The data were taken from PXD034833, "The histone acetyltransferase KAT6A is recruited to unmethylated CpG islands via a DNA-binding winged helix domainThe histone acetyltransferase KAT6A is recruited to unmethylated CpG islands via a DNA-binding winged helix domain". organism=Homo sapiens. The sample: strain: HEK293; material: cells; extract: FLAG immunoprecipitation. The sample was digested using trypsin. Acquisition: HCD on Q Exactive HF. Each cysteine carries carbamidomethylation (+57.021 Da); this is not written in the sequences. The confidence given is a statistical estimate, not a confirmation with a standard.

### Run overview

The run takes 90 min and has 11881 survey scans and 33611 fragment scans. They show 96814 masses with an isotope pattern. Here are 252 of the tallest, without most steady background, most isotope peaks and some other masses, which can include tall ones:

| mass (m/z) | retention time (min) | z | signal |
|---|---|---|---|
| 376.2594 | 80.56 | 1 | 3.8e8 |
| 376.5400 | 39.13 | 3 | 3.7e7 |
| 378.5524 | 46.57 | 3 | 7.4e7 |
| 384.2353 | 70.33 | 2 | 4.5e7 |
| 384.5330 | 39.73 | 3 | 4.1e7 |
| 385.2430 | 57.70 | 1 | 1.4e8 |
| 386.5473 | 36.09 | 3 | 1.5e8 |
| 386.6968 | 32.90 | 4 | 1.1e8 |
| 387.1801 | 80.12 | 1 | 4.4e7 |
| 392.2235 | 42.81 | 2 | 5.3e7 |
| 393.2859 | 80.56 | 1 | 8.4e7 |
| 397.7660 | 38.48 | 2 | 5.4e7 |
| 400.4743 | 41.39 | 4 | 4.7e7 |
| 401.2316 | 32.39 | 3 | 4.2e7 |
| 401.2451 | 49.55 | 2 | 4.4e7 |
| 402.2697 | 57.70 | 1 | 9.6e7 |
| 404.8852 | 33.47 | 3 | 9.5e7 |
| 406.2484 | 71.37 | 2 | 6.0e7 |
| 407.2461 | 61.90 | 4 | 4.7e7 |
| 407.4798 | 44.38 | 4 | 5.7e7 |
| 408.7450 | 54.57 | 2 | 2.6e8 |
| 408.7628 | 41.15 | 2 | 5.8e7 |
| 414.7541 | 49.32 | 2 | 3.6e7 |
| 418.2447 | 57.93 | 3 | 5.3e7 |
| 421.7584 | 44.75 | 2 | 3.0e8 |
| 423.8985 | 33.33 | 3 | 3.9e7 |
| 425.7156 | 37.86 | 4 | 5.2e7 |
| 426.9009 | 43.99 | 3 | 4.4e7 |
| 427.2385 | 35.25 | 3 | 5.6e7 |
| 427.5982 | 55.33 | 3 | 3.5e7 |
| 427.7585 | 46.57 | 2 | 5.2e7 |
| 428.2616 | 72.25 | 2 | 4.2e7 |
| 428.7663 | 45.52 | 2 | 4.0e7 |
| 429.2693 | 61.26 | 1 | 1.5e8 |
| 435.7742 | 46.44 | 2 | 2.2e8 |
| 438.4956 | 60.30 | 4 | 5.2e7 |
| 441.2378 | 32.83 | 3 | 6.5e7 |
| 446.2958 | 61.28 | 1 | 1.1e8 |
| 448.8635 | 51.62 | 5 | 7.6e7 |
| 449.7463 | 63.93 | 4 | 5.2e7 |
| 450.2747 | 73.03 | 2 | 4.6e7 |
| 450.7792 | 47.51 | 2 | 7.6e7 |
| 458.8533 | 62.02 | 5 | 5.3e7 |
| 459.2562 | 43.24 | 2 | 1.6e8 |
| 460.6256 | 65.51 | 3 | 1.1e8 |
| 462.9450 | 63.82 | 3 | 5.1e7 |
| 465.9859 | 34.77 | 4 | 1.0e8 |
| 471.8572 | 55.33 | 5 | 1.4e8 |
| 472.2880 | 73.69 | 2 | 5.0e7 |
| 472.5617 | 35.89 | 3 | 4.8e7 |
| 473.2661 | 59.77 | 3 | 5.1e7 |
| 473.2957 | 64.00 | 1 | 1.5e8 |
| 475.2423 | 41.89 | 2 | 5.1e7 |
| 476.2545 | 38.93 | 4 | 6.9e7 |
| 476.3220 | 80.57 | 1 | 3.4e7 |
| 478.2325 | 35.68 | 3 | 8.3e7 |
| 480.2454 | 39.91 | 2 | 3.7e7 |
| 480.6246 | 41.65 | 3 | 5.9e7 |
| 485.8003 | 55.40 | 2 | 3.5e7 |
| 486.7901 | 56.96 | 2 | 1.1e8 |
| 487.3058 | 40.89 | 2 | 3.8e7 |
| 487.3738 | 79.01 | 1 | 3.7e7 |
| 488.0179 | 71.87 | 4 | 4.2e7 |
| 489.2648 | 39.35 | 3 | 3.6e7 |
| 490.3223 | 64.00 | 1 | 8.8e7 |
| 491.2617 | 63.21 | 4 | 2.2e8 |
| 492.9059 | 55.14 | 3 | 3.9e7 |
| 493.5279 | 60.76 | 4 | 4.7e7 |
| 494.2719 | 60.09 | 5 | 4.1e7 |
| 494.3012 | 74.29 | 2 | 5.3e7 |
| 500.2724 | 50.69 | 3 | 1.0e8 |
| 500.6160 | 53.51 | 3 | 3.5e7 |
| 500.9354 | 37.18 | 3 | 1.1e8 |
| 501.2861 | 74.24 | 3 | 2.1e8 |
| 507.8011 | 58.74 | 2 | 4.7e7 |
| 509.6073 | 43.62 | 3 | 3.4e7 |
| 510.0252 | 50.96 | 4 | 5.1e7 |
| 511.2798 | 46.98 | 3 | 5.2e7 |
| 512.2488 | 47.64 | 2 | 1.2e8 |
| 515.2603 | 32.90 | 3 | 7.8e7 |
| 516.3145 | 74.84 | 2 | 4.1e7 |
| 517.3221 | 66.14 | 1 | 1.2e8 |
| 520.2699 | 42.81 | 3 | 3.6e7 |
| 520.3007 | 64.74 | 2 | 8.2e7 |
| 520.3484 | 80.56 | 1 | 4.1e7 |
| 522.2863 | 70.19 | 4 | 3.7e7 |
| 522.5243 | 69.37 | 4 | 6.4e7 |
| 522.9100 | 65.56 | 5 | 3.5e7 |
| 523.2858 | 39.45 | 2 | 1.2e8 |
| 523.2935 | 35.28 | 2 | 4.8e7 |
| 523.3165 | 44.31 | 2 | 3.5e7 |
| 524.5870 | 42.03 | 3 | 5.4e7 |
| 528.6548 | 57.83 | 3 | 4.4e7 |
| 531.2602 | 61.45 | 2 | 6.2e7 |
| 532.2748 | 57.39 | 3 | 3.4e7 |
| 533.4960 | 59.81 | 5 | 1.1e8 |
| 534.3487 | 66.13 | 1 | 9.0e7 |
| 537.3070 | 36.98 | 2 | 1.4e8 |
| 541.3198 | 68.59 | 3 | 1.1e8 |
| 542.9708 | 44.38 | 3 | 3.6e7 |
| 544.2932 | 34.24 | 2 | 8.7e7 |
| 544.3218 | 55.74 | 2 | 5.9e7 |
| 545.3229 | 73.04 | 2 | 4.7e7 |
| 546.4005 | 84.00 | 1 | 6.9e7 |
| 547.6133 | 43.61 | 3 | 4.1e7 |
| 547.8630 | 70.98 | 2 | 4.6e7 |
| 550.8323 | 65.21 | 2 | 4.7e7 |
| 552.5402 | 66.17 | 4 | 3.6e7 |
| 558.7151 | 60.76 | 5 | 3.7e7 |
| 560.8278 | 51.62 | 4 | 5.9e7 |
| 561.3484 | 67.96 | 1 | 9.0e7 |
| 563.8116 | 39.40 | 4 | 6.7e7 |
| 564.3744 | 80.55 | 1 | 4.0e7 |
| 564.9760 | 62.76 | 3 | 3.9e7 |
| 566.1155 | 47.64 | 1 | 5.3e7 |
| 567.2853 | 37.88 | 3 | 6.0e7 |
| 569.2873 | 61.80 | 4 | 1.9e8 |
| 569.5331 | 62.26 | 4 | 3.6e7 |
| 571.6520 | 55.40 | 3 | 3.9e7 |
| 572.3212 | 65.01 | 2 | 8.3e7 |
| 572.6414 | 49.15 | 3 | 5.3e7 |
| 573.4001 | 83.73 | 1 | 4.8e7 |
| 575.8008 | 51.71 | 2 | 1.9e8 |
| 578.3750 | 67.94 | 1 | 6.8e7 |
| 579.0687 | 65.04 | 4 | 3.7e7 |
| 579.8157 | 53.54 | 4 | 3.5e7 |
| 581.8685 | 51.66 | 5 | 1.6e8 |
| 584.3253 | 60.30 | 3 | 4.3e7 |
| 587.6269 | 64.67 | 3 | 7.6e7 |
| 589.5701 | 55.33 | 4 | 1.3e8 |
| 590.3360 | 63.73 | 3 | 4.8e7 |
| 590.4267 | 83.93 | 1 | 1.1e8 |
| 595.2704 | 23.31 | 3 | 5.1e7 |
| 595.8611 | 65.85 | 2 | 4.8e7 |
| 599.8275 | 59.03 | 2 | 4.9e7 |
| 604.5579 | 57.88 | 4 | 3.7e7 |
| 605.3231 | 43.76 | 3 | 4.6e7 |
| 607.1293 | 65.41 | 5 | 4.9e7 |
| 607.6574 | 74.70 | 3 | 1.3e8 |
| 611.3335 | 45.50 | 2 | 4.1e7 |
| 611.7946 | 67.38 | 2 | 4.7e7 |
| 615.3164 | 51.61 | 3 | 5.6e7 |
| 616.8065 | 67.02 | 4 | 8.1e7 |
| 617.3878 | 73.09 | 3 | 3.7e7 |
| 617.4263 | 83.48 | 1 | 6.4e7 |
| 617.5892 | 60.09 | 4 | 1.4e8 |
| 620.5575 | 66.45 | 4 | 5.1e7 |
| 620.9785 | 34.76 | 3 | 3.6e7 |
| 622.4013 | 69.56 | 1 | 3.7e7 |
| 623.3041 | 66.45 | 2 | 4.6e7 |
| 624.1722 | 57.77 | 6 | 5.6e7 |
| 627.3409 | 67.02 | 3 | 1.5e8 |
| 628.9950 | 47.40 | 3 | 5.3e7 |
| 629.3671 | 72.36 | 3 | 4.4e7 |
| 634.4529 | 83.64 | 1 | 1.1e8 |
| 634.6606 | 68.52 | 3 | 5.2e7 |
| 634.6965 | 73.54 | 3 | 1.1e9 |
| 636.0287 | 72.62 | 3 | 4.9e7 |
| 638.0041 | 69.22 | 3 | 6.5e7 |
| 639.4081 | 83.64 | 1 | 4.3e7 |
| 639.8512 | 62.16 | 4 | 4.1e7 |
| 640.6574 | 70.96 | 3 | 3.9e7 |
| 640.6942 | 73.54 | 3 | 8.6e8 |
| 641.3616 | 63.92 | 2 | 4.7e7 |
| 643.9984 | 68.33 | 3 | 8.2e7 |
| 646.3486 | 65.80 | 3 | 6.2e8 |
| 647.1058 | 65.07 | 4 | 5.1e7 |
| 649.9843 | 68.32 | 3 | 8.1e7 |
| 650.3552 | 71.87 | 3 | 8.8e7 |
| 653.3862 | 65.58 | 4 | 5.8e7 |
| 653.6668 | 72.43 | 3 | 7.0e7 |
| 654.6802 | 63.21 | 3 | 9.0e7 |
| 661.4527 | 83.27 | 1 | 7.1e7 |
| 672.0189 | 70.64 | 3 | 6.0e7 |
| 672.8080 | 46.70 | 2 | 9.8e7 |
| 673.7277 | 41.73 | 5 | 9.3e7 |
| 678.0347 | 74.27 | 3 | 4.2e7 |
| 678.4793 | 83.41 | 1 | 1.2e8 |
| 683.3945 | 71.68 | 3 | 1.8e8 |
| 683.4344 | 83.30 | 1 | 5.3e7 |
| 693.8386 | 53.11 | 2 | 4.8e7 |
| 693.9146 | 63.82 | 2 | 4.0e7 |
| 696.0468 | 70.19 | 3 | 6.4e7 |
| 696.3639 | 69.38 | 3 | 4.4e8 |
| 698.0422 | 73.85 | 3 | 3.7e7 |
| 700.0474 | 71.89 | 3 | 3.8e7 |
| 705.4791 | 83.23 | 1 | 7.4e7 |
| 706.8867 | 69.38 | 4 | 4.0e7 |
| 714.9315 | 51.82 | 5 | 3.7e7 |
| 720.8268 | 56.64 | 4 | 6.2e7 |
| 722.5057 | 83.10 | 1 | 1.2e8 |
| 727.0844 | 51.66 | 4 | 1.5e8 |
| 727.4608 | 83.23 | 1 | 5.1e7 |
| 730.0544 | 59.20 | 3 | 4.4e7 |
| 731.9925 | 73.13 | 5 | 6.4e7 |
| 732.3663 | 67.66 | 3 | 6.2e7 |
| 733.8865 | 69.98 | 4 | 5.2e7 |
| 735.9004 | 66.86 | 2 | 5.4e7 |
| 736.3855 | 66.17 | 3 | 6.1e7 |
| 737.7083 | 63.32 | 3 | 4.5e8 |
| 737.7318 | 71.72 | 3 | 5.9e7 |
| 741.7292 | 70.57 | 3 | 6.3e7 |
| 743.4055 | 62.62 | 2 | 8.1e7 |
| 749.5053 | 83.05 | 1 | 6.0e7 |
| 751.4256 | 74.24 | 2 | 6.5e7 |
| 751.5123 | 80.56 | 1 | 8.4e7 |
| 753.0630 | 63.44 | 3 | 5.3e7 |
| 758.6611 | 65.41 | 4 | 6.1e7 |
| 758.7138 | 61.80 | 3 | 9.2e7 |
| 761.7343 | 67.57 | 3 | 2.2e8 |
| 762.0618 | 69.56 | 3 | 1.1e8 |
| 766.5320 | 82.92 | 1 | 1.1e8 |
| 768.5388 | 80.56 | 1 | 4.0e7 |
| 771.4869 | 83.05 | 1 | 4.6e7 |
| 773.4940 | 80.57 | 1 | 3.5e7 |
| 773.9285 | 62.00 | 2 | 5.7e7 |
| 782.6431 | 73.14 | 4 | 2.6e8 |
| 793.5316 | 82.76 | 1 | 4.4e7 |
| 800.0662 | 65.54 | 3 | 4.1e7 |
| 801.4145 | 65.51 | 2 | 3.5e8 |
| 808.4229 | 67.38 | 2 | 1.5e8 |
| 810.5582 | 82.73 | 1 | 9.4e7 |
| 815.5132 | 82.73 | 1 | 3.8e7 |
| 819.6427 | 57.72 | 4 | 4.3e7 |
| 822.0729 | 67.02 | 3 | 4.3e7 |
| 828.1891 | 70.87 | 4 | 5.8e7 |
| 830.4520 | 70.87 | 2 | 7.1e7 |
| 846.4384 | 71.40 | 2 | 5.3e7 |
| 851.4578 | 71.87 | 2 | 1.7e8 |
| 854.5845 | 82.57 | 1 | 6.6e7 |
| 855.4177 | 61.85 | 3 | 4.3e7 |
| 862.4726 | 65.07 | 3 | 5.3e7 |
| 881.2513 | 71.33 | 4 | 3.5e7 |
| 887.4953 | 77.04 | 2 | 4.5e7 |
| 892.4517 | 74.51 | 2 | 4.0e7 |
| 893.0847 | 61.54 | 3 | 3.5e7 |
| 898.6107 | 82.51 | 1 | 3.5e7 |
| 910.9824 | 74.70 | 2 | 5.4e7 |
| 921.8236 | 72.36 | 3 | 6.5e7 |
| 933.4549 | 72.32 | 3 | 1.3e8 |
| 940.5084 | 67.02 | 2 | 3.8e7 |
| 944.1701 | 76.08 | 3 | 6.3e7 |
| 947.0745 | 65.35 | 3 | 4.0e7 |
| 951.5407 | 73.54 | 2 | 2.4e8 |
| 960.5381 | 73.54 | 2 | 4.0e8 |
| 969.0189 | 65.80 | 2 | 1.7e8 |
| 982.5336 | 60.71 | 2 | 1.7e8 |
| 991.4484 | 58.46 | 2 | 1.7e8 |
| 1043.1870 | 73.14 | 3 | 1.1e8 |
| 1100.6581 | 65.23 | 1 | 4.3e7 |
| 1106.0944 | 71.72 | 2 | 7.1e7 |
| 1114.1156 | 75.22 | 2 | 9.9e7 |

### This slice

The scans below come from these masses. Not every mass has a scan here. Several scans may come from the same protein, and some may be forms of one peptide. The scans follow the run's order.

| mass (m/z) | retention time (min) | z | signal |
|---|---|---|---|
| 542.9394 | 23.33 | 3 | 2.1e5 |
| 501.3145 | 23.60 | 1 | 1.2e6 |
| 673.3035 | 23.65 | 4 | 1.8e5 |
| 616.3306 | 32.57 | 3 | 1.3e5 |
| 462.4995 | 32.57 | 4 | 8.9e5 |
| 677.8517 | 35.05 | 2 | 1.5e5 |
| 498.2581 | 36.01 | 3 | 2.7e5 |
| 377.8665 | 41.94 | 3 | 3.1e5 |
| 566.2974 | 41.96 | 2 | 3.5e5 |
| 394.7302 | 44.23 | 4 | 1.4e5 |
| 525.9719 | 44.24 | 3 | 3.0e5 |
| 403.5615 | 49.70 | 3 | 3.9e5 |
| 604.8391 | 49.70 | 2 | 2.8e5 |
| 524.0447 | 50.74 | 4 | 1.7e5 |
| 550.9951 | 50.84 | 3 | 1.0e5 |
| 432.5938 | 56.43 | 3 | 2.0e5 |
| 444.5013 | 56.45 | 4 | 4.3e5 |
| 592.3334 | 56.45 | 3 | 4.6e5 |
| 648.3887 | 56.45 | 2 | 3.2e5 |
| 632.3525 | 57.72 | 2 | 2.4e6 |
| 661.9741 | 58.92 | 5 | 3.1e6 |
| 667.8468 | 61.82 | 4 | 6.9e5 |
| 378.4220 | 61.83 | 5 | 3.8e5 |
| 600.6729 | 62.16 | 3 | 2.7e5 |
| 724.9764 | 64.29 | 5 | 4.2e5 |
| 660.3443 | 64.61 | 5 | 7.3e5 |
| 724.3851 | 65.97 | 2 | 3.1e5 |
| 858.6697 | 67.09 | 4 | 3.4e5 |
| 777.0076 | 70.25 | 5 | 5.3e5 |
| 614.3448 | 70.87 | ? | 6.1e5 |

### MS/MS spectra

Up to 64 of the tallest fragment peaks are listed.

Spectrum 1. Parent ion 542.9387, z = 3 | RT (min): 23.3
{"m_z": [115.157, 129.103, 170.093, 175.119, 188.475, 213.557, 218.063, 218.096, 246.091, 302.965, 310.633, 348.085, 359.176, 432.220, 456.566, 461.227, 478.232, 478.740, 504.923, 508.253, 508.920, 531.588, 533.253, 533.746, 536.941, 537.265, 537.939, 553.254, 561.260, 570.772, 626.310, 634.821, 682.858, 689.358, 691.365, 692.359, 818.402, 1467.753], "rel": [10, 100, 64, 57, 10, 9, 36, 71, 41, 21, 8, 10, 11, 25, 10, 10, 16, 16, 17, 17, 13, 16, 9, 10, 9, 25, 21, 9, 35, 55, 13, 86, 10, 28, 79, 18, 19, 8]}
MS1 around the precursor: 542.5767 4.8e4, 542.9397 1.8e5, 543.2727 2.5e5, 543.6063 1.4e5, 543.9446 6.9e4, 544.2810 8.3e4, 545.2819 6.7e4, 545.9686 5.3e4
Best candidate: NMLKGQHEKEAADR
Conf.: 0.99
From: PC4 and SFRS1-interacting protein (PSIP1, O75475)
Marked peaks:
- 175.119: y1
- 218.096: a2
- 246.091: b2
- 359.176: b3
- 432.220: y4
- 478.232: y8^2
- 504.923: y13^3
- 533.253: y9-H2O^2
- 533.746: y9-NH3^2
- 536.941: p-H2O^3
- 537.265: p-NH3^3
- 561.260: y5
- 570.772: y10^2
- 626.310: y11-NH3^2
- 634.821: y11^2
- 682.858: y12-NH3^2
- 689.358: y6
- 691.365: y12^2
- 818.402: y7

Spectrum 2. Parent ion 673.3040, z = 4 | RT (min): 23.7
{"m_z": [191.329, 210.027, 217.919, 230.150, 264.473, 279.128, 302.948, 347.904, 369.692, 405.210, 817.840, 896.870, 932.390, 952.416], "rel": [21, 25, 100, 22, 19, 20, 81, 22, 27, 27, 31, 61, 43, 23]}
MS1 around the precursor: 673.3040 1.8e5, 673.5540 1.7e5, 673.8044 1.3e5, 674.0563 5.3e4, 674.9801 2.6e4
Best candidate: TKSPPASSAASADQHSQSGSSSDNTER
Conf.: 0.60
From: YY1-associated factor 2 (YAF2, Q8IY57), if the peptide is right
Marked peaks:
- 230.150: b2
- 369.692: b8-H2O^2
- 405.210: y3
- 817.840: y15^2
- 896.870: y17^2
- 932.390: y18^2

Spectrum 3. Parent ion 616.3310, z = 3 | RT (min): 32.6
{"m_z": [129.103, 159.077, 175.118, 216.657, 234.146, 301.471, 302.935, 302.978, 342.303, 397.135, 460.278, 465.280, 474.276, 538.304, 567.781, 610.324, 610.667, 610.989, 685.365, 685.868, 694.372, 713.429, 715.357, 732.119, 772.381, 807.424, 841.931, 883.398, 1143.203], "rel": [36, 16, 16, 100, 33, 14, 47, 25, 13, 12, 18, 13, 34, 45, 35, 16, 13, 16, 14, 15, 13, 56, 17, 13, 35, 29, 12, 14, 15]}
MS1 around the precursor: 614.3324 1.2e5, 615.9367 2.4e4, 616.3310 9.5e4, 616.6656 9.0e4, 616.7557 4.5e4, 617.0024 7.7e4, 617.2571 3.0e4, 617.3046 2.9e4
Best candidate: KRVSLEPHQGPGTPESK
Conf.: 0.90
From: Nuclear mitotic apparatus protein 1 (NUMA1, Q14980)
Marked peaks:
- 129.103: y1-H2O
- 159.077: GT internal
- 234.146: y2
- 474.276: b8^2
- 538.304: b9^2
- 567.781: y11^2
- 610.324: p-H2O^3
- 610.667: p-NH3^3
- 685.365: b13-H2O^2
- 685.868: b13-NH3^2
- 694.372: b13^2
- 713.429: b6
- 715.357: y7
- 772.381: y8
- 807.424: b15^2
- 841.931: b16-H2O^2

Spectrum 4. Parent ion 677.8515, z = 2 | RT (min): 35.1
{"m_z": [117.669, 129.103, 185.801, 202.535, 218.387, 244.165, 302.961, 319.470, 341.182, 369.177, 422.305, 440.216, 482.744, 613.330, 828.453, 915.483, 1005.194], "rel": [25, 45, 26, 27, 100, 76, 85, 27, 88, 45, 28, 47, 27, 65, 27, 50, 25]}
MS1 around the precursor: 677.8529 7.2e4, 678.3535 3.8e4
Best candidate: (-17.03)-QGSLASSKPASNPK
Conf.: 0.90
From: A-kinase anchor protein 11 (AKAP11, Q9UKA4)
Marked peaks:
- 129.103: y1-H2O
- 244.165: y2
- 341.182: y3-NH3
- 369.177: b4
- 440.216: b5
- 613.330: y6
- 828.453: y8
- 915.483: y9

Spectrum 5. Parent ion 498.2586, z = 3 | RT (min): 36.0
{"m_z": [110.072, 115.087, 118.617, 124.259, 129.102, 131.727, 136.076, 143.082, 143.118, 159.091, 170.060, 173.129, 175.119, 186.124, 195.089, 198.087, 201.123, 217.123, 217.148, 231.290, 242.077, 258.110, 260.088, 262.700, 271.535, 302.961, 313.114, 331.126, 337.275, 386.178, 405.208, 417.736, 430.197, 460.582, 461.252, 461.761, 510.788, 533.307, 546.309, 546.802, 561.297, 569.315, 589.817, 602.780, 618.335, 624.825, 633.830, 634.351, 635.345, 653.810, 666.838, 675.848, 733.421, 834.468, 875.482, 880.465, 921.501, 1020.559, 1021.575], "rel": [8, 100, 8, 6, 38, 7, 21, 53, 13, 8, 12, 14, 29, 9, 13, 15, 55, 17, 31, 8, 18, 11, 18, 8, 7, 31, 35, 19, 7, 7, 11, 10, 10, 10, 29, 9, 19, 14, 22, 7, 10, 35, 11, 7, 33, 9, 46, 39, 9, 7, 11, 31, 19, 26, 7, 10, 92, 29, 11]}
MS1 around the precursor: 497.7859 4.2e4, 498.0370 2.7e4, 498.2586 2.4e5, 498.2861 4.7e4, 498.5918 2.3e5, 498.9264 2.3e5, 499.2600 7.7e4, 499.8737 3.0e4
Best candidate: AADGSAVSTVTKTER
Conf.: 0.99
From: Smoothelin (SMTN, P53814)
Marked peaks:
- 115.087: a2
- 143.082: b2
- 173.129: TV-CO internal
- 175.119: y1
- 201.123: TV internal
- 242.077: DGS-H2O internal
- 258.110: b3
- 260.088: DGS internal
- 331.126: ADGS internal
- 405.208: y3
- 417.736: y7^2
- 461.252: y8^2
- 510.788: y9^2
- 533.307: y4
- 546.309: y10^2
- 589.817: y11^2
- 618.335: y12^2
- 634.351: y5
- 666.838: y13-H2O^2
- 675.848: y13^2
- 733.421: y6
- 834.468: y7
- 921.501: y8
- 1020.559: y9

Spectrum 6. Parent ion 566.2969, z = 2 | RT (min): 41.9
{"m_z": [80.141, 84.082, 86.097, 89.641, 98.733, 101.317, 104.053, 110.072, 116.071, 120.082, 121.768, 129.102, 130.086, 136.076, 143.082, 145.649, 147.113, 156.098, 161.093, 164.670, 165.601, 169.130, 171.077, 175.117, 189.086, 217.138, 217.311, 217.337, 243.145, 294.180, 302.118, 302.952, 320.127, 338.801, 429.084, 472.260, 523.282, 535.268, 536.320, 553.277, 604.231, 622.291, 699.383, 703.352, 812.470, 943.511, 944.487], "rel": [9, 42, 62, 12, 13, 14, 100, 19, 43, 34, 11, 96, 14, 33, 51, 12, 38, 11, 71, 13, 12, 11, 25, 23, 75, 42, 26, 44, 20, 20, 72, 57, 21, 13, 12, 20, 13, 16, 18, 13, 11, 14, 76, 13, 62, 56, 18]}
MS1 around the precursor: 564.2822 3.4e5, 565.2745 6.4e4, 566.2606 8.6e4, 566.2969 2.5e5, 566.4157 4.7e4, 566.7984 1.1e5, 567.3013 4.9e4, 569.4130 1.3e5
Best candidate: STMLYNKFK
Conf.: 0.99
From: PC4 and SFRS1-interacting protein (PSIP1, O75475)
Marked peaks:
- 84.082: immonium K-NH3
- 86.097: immonium L/I
- 104.053: immonium M
- 120.082: immonium F
- 129.102: y1-H2O
- 130.086: y1-NH3
- 136.076: immonium Y
- 147.113: y1
- 161.093: a2
- 171.077: b2-H2O
- 189.086: b2
- 243.145: NK internal
- 294.180: y2
- 302.118: b3-H2O
- 320.127: b3
- 472.260: y7^2
- 536.320: y4
- 553.277: YNKF internal
- 699.383: y5
- 812.470: y6
- 943.511: y7

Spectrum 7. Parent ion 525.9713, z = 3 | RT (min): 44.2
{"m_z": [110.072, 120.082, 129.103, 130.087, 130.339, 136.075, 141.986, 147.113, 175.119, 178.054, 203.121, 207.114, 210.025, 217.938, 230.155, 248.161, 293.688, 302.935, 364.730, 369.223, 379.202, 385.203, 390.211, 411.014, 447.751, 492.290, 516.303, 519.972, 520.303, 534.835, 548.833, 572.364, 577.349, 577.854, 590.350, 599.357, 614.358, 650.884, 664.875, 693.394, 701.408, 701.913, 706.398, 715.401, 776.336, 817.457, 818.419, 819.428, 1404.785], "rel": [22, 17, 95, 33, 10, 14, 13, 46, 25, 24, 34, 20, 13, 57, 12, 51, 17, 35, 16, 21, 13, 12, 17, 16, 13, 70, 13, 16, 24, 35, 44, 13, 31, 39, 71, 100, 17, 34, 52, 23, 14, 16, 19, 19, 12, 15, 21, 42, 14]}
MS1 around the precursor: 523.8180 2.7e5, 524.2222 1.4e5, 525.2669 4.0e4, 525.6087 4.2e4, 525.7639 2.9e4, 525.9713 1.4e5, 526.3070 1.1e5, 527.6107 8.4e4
Best candidate: RRTTQIINITMTK
Conf.: 0.90
From: Nuclear mitotic apparatus protein 1 (NUMA1, Q14980)
Marked peaks:
- 129.103: y1-H2O
- 130.087: y1-NH3
- 147.113: y1
- 248.161: y2
- 379.202: y3
- 492.290: b8^2
- 519.972: p-H2O^3
- 520.303: p-H2O^3 M+1
- 548.833: b9^2
- 590.350: b10-H2O^2
- 599.357: b10^2
- 664.875: b11^2
- 706.398: b12-H2O^2
- 715.401: b12^2

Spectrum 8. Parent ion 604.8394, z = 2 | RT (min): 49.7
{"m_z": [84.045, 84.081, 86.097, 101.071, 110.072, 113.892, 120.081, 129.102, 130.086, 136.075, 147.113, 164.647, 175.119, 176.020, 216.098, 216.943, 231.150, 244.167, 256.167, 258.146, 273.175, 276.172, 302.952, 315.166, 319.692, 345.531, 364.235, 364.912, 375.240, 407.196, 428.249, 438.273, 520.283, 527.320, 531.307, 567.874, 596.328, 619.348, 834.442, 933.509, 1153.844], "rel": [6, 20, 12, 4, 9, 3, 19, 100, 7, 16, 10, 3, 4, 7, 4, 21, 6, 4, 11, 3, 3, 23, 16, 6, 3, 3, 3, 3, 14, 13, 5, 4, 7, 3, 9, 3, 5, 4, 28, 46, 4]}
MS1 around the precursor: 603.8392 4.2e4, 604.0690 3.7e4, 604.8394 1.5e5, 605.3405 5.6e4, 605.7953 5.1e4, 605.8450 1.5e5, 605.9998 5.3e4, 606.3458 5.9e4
Best candidate: FKVSQVIMEK
Conf.: 0.99
From: PC4 and SFRS1-interacting protein (PSIP1, O75475)
Marked peaks:
- 84.045: immonium E-H2O
- 84.081: immonium K-NH3
- 86.097: immonium L/I
- 101.071: immonium Q
- 120.081: immonium F
- 129.102: y1-H2O
- 130.086: y1-NH3
- 147.113: y1
- 216.098: SQ internal
- 258.146: y2-H2O
- 276.172: b2
- 315.166: VSQ internal
- 375.240: b3
- 407.196: y3
- 428.249: SQVI internal
- 520.283: y4
- 531.307: y9^2
- 596.328: p-NH3^2
- 619.348: y5
- 834.442: y7

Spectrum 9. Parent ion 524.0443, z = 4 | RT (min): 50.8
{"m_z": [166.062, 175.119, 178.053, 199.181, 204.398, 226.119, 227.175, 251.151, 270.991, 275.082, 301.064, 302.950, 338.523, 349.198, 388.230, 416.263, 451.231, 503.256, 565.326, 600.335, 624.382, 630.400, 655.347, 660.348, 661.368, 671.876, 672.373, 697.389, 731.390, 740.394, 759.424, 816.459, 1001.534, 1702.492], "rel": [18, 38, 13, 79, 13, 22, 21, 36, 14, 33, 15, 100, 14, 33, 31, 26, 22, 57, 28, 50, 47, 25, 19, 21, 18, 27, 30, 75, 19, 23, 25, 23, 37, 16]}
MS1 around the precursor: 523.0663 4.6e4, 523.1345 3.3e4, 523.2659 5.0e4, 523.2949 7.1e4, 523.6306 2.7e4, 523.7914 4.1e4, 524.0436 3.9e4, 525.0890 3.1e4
Best candidate: IHAEIKNSLKIDNLDVNR as its M+1 isotope
Conf.: 0.90
From: PC4 and SFRS1-interacting protein (PSIP1, O75475)
Marked peaks:
- 175.119: y1
- 226.119: b4^2
- 251.151: b2
- 388.230: y3
- 451.231: b4
- 503.256: y4
- 600.335: y10^2
- 624.382: b11^2
- 660.348: y17^3

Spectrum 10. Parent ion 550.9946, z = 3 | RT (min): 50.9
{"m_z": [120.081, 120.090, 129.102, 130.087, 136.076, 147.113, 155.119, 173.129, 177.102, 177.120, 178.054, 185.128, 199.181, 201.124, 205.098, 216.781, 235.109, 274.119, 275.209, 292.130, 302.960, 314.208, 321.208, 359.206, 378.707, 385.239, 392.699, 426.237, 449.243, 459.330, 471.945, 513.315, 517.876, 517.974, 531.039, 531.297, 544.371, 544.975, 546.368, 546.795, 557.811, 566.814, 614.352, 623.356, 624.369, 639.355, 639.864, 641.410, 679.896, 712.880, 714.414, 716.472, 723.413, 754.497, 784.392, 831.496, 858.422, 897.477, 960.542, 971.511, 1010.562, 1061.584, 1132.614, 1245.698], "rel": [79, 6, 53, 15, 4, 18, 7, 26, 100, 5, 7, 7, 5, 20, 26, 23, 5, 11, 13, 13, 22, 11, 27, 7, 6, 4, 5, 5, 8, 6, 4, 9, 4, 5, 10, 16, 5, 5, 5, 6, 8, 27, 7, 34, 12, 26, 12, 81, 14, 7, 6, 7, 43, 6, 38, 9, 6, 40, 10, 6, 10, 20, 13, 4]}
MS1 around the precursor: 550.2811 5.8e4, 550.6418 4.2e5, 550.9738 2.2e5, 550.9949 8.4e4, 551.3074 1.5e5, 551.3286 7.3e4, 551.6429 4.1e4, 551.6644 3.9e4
Best candidate: AQRELGELIPLRQK
Conf.: 0.90
From: Nuclear mitotic apparatus protein 1 (NUMA1, Q14980)
Marked peaks:
- 129.102: y1-H2O
- 130.087: y1-NH3
- 147.113: y1
- 321.208: y5^2
- 392.699: b7^2
- 449.243: b8^2
- 641.410: y5
- 679.896: b12-H2O^2
- 754.497: y6
- 784.392: b7
- 897.477: b8
- 1010.562: b9
Likely also present: GFSLLATEDKEALKK, charge 3, m/z 550.64; its peaks: b2 205.098, y2 275.209, b3 292.130, y4 459.330, y7 831.496, y8 960.542, y9 1061.584, y10 1132.614, y11 1245.698

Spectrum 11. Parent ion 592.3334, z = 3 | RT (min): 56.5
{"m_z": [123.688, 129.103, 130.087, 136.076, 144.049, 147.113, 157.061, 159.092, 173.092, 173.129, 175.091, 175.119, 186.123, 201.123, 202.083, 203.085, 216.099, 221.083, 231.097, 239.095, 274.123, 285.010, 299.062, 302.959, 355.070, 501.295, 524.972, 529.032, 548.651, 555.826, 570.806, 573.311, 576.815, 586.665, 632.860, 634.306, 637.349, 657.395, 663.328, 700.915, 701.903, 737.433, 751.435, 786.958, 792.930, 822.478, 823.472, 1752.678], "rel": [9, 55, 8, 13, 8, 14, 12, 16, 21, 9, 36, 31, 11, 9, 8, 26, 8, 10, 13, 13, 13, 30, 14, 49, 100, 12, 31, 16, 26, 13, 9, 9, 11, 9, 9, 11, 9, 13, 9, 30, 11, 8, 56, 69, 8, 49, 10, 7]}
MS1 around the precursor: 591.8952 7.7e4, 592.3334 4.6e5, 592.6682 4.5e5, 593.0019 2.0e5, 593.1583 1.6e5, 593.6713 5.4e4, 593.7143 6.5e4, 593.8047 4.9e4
Best candidate: MAATSKEVARLETLVR
Conf.: 0.90
From: Nuclear mitotic apparatus protein 1 (NUMA1, Q14980)
Marked peaks:
- 175.091: a2
- 175.119: y1
- 203.085: b2
- 274.123: b3
- 501.295: y13^3
- 524.972: y14^3
- 548.651: y15^3
- 657.395: y11^2
- 700.915: y12^2
- 751.435: y13^2
- 786.958: y14^2
- 822.478: y15^2

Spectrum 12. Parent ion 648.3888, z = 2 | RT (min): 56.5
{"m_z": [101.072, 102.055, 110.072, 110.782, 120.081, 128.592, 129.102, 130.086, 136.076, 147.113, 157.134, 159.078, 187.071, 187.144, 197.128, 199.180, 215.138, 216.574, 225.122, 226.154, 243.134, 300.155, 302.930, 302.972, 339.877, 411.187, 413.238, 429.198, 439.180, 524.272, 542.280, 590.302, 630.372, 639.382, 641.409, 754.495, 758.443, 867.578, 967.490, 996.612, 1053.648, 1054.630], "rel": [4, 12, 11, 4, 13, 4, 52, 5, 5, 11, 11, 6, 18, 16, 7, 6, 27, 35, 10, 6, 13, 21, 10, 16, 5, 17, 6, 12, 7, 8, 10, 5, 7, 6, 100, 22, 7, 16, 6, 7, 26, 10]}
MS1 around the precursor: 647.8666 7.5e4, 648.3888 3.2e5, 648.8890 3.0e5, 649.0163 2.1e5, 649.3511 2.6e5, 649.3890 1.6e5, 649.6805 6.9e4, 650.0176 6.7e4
Against scan 10, the neutral mass is about 355.20 Da lighter. Shared peaks include that scan's y1, y5 and y6. Shifted by that mass: scan 10's b7 to 429.198 (b4 here), b8 to 542.280 (b5 here).
Best candidate: ELGELIPLRQK
Conf.: 0.99
From: Nuclear mitotic apparatus protein 1 (NUMA1, Q14980)
Marked peaks:
- 101.072: immonium Q
- 102.055: a1
- 129.102: y1-H2O
- 130.086: y1-NH3
- 147.113: y1
- 159.078: GE-CO internal
- 187.071: GE internal
- 215.138: a2
- 225.122: b2-H2O
- 243.134: b2
- 300.155: b3
- 411.187: b4-H2O
- 413.238: LGEL internal
- 429.198: b4
- 524.272: b5-H2O
- 542.280: b5
- 639.382: p-H2O^2
- 641.409: y5
- 754.495: y6
- 867.578: y7
- 996.612: y8
- 1053.648: y9

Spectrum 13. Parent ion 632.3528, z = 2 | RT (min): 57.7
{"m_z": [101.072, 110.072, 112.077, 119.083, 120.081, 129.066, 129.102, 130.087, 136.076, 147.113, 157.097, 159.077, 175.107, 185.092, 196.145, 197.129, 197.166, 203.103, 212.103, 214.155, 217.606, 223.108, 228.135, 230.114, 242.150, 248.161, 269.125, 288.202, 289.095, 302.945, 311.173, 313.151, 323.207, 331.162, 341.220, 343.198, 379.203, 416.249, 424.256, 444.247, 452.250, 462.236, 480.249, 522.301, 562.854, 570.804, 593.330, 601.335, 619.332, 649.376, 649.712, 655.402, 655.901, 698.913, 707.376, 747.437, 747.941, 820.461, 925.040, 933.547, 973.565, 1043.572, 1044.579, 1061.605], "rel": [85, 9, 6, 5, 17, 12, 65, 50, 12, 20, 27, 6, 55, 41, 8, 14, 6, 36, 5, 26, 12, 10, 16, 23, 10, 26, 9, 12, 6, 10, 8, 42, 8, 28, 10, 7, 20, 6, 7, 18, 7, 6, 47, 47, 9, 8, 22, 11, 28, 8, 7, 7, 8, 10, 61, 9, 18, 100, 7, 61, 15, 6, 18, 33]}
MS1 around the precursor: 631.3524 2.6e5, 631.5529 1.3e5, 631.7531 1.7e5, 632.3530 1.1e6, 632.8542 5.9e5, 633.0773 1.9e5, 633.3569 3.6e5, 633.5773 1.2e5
Against scan 7, this peptide measures about 312.20 Da lighter. The peaks in common include that scan's y1, y2 and y3.
Best candidate: TTQIINITMTK
Conf.: 0.99
From: Nuclear mitotic apparatus protein 1 (NUMA1, Q14980)
Marked peaks:
- 101.072: immonium Q
- 129.102: y1-H2O
- 130.087: y1-NH3
- 147.113: y1
- 175.107: a2
- 185.092: b2-H2O
- 203.103: b2
- 212.103: TQ-H2O internal
- 214.155: QI-CO internal
- 228.135: IN internal
- 230.114: TQ internal
- 242.150: QI internal
- 248.161: y2
- 313.151: b3-H2O
- 331.162: b3
- 341.220: IIN internal
- 343.198: TQI internal
- 379.203: y3
- 416.249: a4
- 444.247: b4
- 462.236: y4-H2O
- 480.249: y4
- 522.301: y9-H2O^2
- 593.330: y5
- 707.376: y6
- 820.461: y7
- 933.547: y8
- 1044.579: y9-NH3
- 1061.605: y9

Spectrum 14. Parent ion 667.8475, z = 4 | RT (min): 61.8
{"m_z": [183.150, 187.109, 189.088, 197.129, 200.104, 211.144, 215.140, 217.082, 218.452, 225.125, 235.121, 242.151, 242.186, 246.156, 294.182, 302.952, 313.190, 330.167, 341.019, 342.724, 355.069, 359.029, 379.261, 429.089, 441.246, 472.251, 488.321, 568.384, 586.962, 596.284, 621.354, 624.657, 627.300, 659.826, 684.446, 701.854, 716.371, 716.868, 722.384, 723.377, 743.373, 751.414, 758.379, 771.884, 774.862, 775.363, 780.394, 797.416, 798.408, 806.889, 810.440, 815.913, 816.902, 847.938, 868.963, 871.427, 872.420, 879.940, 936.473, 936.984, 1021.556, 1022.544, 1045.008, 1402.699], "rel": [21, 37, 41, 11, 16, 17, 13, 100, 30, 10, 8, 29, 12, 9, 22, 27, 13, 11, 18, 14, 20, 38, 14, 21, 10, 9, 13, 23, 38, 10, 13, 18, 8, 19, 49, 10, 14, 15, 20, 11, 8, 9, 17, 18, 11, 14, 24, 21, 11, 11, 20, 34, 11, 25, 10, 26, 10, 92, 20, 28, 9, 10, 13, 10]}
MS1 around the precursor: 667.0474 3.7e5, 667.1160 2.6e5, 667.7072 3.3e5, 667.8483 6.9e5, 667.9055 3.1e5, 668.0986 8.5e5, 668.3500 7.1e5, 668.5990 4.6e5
Best candidate: LQAQLNELQAQLSQKEQAAEHYK
Conf.: 0.90
From: Nuclear mitotic apparatus protein 1 (NUMA1, Q14980)
Marked peaks:
- 225.125: b2-NH3
- 242.151: b2
- 313.190: b3
- 441.246: b4
- 586.962: y15^3
- 624.657: y16^3
- 659.826: y11^2
- 716.371: y12^2
- 716.868: y12^2 M+1
- 743.373: y19^3
- 771.884: y13-NH3^2
- 780.394: y13^2
- 797.416: b7
- 815.913: y14^2
- 871.427: y15-NH3^2
- 879.940: y15^2
- 936.473: y16^2

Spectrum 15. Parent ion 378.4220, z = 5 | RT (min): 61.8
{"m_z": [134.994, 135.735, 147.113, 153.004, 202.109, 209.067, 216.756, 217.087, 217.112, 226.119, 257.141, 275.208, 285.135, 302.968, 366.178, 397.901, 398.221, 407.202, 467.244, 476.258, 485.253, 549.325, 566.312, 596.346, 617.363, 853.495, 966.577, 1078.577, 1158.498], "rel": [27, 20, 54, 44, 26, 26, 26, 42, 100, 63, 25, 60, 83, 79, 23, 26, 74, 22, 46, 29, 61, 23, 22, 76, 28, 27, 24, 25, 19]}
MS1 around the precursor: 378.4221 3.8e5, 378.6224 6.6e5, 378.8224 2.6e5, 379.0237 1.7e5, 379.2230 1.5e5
Best candidate: IFHLSVPQIHVNLDKK
Conf.: 0.90
From: A-kinase anchor protein 11 (AKAP11, Q9UKA4)
Marked peaks:
- 147.113: y1
- 275.208: y2
- 397.901: y10^3
- 398.221: b3
- 485.253: FHLS internal
- 596.346: y10^2
- 617.363: y5
- 853.495: y7
- 966.577: y8

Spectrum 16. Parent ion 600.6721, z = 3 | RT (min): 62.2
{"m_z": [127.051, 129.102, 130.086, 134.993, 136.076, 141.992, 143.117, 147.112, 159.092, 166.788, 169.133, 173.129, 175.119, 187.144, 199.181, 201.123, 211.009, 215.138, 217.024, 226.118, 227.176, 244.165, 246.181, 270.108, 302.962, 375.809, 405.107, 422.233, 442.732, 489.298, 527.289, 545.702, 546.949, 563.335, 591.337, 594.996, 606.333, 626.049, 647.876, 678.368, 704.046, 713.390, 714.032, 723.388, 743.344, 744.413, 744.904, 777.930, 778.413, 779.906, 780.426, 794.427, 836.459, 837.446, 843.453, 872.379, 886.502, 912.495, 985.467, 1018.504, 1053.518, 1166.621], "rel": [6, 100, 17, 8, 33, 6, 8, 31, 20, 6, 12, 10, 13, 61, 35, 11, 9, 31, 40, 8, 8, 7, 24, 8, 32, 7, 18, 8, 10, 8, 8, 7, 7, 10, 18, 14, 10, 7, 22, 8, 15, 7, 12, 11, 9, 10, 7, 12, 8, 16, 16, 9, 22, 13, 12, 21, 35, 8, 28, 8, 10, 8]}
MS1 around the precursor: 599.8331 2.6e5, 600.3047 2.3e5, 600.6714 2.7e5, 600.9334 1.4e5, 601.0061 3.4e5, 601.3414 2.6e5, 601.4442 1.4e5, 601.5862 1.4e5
Best candidate: KLNEQRDILALMEVK
Conf.: 0.99
From: THAP domain-containing protein 11 (THAP11, Q96EK4)
Marked peaks:
- 129.102: y1-H2O
- 130.086: y1-NH3
- 147.112: y1
- 246.181: y2
- 442.732: b7^2
- 591.337: b10^2
- 594.996: p-NH3^3
- 647.876: b11^2
- 713.390: b12^2
- 777.930: b13^2
- 779.906: y13^2
- 836.459: y14^2

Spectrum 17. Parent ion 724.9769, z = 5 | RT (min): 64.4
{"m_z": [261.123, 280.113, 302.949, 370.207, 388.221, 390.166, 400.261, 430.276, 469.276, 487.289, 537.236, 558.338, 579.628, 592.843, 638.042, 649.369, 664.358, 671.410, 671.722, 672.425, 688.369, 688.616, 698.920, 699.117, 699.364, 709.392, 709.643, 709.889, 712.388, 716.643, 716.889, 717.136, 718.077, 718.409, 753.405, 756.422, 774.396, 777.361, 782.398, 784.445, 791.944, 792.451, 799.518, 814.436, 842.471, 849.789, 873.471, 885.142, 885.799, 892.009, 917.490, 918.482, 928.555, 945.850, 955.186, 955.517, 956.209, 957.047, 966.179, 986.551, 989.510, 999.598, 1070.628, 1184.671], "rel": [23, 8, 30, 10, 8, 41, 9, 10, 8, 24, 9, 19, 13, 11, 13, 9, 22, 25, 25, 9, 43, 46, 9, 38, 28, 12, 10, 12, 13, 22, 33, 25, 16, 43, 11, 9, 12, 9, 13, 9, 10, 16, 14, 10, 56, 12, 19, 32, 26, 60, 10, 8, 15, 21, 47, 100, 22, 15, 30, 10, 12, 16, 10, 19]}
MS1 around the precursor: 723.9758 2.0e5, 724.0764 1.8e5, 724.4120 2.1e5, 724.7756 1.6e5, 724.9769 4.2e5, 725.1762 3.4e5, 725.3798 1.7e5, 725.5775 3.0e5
Best candidate: unassigned
Several fragments fit a peptide of similar m/z: SATKVTADVINAAEKLQVVGR, charge 3, m/z 724.08; its peaks: b4 388.221, y4 430.276, b5 487.289, y5 558.338, b8 774.396, y7 799.518, b9 873.471, y8 928.555, b10 986.551, y9 999.598, y10 1070.628, y11 1184.671

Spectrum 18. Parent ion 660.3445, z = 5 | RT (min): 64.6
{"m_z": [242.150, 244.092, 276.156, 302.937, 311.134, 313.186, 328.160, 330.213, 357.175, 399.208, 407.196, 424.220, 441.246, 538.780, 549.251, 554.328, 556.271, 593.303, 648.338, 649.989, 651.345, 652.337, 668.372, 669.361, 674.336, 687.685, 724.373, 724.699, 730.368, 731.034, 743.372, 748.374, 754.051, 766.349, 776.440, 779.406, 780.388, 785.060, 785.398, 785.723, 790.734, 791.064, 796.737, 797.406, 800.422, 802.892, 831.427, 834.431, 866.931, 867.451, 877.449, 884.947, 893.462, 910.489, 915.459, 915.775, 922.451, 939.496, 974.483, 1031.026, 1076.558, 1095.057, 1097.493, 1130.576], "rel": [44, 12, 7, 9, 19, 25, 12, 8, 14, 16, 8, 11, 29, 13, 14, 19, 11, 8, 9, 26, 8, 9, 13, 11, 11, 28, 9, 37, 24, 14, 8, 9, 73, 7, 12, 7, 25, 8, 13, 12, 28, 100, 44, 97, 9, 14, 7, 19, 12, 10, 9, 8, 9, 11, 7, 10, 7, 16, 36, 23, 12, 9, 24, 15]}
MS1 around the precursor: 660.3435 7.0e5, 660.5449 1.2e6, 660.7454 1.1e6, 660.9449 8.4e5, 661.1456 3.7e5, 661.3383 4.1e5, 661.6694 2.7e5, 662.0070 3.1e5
Compared with scan 14, the neutral mass is about 629.33 Da heavier. Shared peaks include scan 14's b2, b3, b4 and b7. Moved by the same mass, divided by the ion's charge: that scan's y11^2 to 974.483 (y16^2 here), y12^2 to 1031.026 (y17^2 here), y13^2 to 1095.057 (y18^2 here), y14^2 to 1130.576 (y19^2 here), y15^3 to 796.737 (y20^3 here).
Best candidate: LQAQLNELQAQLSQKEQAAEHYKLQMEK
Conf.: 0.99
From: Nuclear mitotic apparatus protein 1 (NUMA1, Q14980)
Marked peaks:
- 242.150: b2
- 244.092: NE internal
- 276.156: y2
- 313.186: b3
- 328.160: QAQ internal
- 357.175: LNE internal
- 407.196: y3
- 424.220: b4-NH3
- 441.246: b4
- 538.780: y8^2
- 554.328: b5
- 648.338: y5
- 649.989: y16^3
- 651.345: b6-NH3
- 668.372: b6
- 674.336: y11^2
- 687.685: y17^3
- 730.368: y18^3
- 754.051: y19^3
- 776.440: y6
- 779.406: b7-H2O
- 780.388: b7-NH3
- 796.737: y20^3
- 797.406: b7
- 802.892: y13^2
- 834.431: y21^3
- 866.931: y14^2
- 877.449: y22^3
- 893.462: b8-NH3
- 910.489: b8
- 915.459: y23^3
- 922.451: y15-NH3^2
- 939.496: y7
- 974.483: y16^2
- 1031.026: y17^2
- 1076.558: y8
- 1095.057: y18^2
- 1130.576: y19^2

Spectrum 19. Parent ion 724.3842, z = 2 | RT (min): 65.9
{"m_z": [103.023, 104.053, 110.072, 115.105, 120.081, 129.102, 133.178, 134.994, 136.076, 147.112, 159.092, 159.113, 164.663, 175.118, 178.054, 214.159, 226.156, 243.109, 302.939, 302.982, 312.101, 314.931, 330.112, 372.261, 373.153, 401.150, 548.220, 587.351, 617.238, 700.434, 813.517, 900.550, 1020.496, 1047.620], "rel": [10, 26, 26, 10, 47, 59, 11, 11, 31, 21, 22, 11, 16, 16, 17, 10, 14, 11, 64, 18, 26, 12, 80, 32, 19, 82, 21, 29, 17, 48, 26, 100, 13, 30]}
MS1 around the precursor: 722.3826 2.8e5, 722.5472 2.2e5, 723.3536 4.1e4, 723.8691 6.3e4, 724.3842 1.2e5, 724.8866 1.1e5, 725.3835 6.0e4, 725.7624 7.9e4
Best candidate: (-17.03)-QSMAFSILNTPKK
Conf.: 0.99
From: Nuclear mitotic apparatus protein 1 (NUMA1, Q14980)
Marked peaks:
- 104.053: immonium M
- 120.081: immonium F
- 129.102: y1-H2O
- 147.112: y1
- 226.156: PK internal
- 312.101: b3-H2O
- 330.112: b3
- 372.261: y3
- 373.153: a4
- 401.150: b4
- 548.220: b5
- 587.351: y5
- 617.238: b6-H2O
- 700.434: y6
- 813.517: y7
- 900.550: y8
- 1047.620: y9

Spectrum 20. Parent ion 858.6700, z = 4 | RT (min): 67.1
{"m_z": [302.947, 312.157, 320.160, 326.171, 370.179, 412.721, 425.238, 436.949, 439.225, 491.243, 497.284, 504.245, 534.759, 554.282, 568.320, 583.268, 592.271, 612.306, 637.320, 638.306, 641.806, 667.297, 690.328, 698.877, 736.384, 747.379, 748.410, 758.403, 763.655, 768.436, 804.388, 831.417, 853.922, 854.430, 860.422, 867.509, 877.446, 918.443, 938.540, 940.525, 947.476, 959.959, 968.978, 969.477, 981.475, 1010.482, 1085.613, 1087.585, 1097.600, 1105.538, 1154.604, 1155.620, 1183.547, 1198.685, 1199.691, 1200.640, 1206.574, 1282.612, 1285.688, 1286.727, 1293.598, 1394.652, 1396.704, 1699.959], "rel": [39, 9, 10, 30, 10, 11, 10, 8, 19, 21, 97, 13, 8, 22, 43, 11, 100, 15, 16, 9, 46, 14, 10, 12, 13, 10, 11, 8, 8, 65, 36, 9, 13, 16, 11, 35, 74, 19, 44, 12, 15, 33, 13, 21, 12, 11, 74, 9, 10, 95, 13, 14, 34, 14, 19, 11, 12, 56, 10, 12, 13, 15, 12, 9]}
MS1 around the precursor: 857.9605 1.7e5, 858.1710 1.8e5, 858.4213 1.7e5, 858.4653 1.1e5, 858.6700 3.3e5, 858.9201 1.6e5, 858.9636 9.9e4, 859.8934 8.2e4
Best candidate: RQHESTIESDVPIDVETVTSTPMPLYDNQK as its M+2 isotope
Conf.: 0.99
From: KAT8 regulatory NSL complex subunit 3 (KANSL3, Q9P2N6)
Marked peaks:
- 312.157: DVP internal
- 326.171: PID internal
- 370.179: b6^2
- 425.238: DVPI internal
- 439.225: y7^2
- 491.243: b8^2
- 504.245: y4
- 534.759: b9^2
- 554.282: PIDVE internal
- 583.268: b10-H2O^2
- 592.271: b10^2
- 638.306: b5
- 641.806: b11^2
- 667.297: y5
- 690.328: b12^2
- 747.379: y13^2
- 804.388: b14^2
- 853.922: b15^2
- 854.430: b15^2 M+1
- 860.422: y7-NH3
- 877.446: y7
- 918.443: b16^2
- 959.959: b17-H2O^2
- 968.978: b17^2
- 969.477: y17^2
- 981.475: b8
- 1105.538: y9
- 1183.547: b10
- 1206.574: y10
- 1282.612: b11
- 1293.598: y11
- 1394.652: y12
- 1396.704: y25^2

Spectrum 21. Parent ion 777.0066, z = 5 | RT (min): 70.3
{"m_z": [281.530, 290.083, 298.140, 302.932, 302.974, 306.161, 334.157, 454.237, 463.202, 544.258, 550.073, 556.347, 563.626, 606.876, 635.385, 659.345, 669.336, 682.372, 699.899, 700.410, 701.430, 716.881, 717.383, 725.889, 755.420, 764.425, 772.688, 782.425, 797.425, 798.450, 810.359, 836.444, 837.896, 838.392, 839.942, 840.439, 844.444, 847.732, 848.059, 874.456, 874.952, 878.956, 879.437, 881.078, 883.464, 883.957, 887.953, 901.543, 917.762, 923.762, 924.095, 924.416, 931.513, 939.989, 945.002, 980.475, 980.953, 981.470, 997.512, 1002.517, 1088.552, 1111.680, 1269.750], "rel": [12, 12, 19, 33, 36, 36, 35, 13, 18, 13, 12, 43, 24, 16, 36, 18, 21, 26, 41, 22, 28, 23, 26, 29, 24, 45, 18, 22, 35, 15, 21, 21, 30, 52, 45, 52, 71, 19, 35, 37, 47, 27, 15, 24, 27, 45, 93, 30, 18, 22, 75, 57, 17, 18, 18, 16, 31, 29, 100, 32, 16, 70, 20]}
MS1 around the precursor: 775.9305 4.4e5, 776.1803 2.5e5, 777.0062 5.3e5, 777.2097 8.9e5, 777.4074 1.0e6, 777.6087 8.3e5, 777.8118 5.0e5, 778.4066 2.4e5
Best candidate: SREPQAKPQLDLSIDSLDLSCEEGTPLSITSKLPR
Conf.: 0.99
From: Nuclear mitotic apparatus protein 1 (NUMA1, Q14980)
Marked peaks:
- 556.347: y10^2
- 606.876: y11^2
- 635.385: y12^2
- 669.336: b6
- 682.372: b12^2
- 699.899: y13^2
- 701.430: y6
- 716.881: b13-H2O^2
- 717.383: b13-NH3^2
- 725.889: b13^2
- 755.420: y14-H2O^2
- 764.425: y14^2
- 782.425: b14^2
- 797.425: b7
- 839.942: b15^2
- 840.439: b15^2 M+1
- 844.444: y15^2
- 874.456: b16-H2O^2
- 874.952: b16-NH3^2
- 878.956: y16-H2O^2
- 879.437: y16-NH3^2
- 883.464: b16^2
- 883.957: b16^2 M+1
- 887.953: y16^2
- 901.543: y8
- 924.095: b25^3
- 939.989: b17^2
- 997.512: b18^2
- 1088.552: b20-H2O^2
- 1111.680: y10
- 1269.750: y12

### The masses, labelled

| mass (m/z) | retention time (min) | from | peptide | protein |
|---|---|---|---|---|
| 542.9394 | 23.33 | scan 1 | NMLKGQHEKEAADR | PSIP1 |
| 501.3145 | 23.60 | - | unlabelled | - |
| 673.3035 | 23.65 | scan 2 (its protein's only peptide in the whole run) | TKSPPASSAASADQHSQSGSSSDNTER (uncertain) | YAF2, if the peptide is right (rests on one peptide) |
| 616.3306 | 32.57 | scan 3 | KRVSLEPHQGPGTPESK | NUMA1 |
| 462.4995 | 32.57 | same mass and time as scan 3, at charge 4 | KRVSLEPHQGPGTPESK | NUMA1 |
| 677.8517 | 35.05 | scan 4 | (-17.03)-QGSLASSKPASNPK | AKAP11 |
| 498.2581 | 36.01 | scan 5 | AADGSAVSTVTKTER | SMTN |
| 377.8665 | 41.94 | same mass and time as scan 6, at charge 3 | STMLYNKFK | PSIP1 |
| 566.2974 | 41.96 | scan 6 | STMLYNKFK | PSIP1 |
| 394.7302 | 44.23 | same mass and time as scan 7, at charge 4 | RRTTQIINITMTK | NUMA1 |
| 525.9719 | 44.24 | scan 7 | RRTTQIINITMTK | NUMA1 |
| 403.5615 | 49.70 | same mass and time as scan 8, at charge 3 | FKVSQVIMEK | PSIP1 |
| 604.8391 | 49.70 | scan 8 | FKVSQVIMEK | PSIP1 |
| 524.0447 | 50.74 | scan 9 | IHAEIKNSLKIDNLDVNR as its M+1 isotope | PSIP1 |
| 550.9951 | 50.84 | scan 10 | AQRELGELIPLRQK | NUMA1 |
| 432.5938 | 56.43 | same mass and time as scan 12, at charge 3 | ELGELIPLRQK | NUMA1 |
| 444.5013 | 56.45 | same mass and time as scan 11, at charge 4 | MAATSKEVARLETLVR | NUMA1 |
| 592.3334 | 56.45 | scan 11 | MAATSKEVARLETLVR | NUMA1 |
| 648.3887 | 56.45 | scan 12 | ELGELIPLRQK | NUMA1 |
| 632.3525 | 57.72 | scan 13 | TTQIINITMTK | NUMA1 |
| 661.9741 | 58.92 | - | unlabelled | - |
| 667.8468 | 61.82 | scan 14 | LQAQLNELQAQLSQKEQAAEHYK | NUMA1 |
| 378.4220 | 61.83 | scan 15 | IFHLSVPQIHVNLDKK | AKAP11 |
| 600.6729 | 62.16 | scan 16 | KLNEQRDILALMEVK | THAP11 |
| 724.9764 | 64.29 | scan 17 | unlabelled | - |
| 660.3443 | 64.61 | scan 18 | LQAQLNELQAQLSQKEQAAEHYKLQMEK | NUMA1 |
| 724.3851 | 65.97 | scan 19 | (-17.03)-QSMAFSILNTPKK | NUMA1 |
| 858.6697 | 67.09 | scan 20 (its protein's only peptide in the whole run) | RQHESTIESDVPIDVETVTSTPMPLYDNQK as its M+2 isotope | KANSL3 (rests on one peptide) |
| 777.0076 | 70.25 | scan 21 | SREPQAKPQLDLSIDSLDLSCEEGTPLSITSKLPR | NUMA1 |
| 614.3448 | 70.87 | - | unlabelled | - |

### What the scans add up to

- Scans 1, 6, 8 and 9: 4 peptides of PC4 and SFRS1-interacting protein (PSIP1, O75475). These scans cover residues 301-314, 355-372 and 406-424 of its 530 residues.
- Scans 3, 7, 10, 11, 12, 13, 14, 18, 19 and 21: 10 peptides of Nuclear mitotic apparatus protein 1 (NUMA1, Q14980). These scans cover residues 909-924, 1402-1415, 1589-1616, 1709-1743, 1809-1821, 1988-2004 and 2046-2058 of its 2115 residues.
- Scans 4 and 15: 2 peptides of A-kinase anchor protein 11 (AKAP11, Q9UKA4). These scans cover residues 1609-1622 and 1632-1647 of its 1901 residues.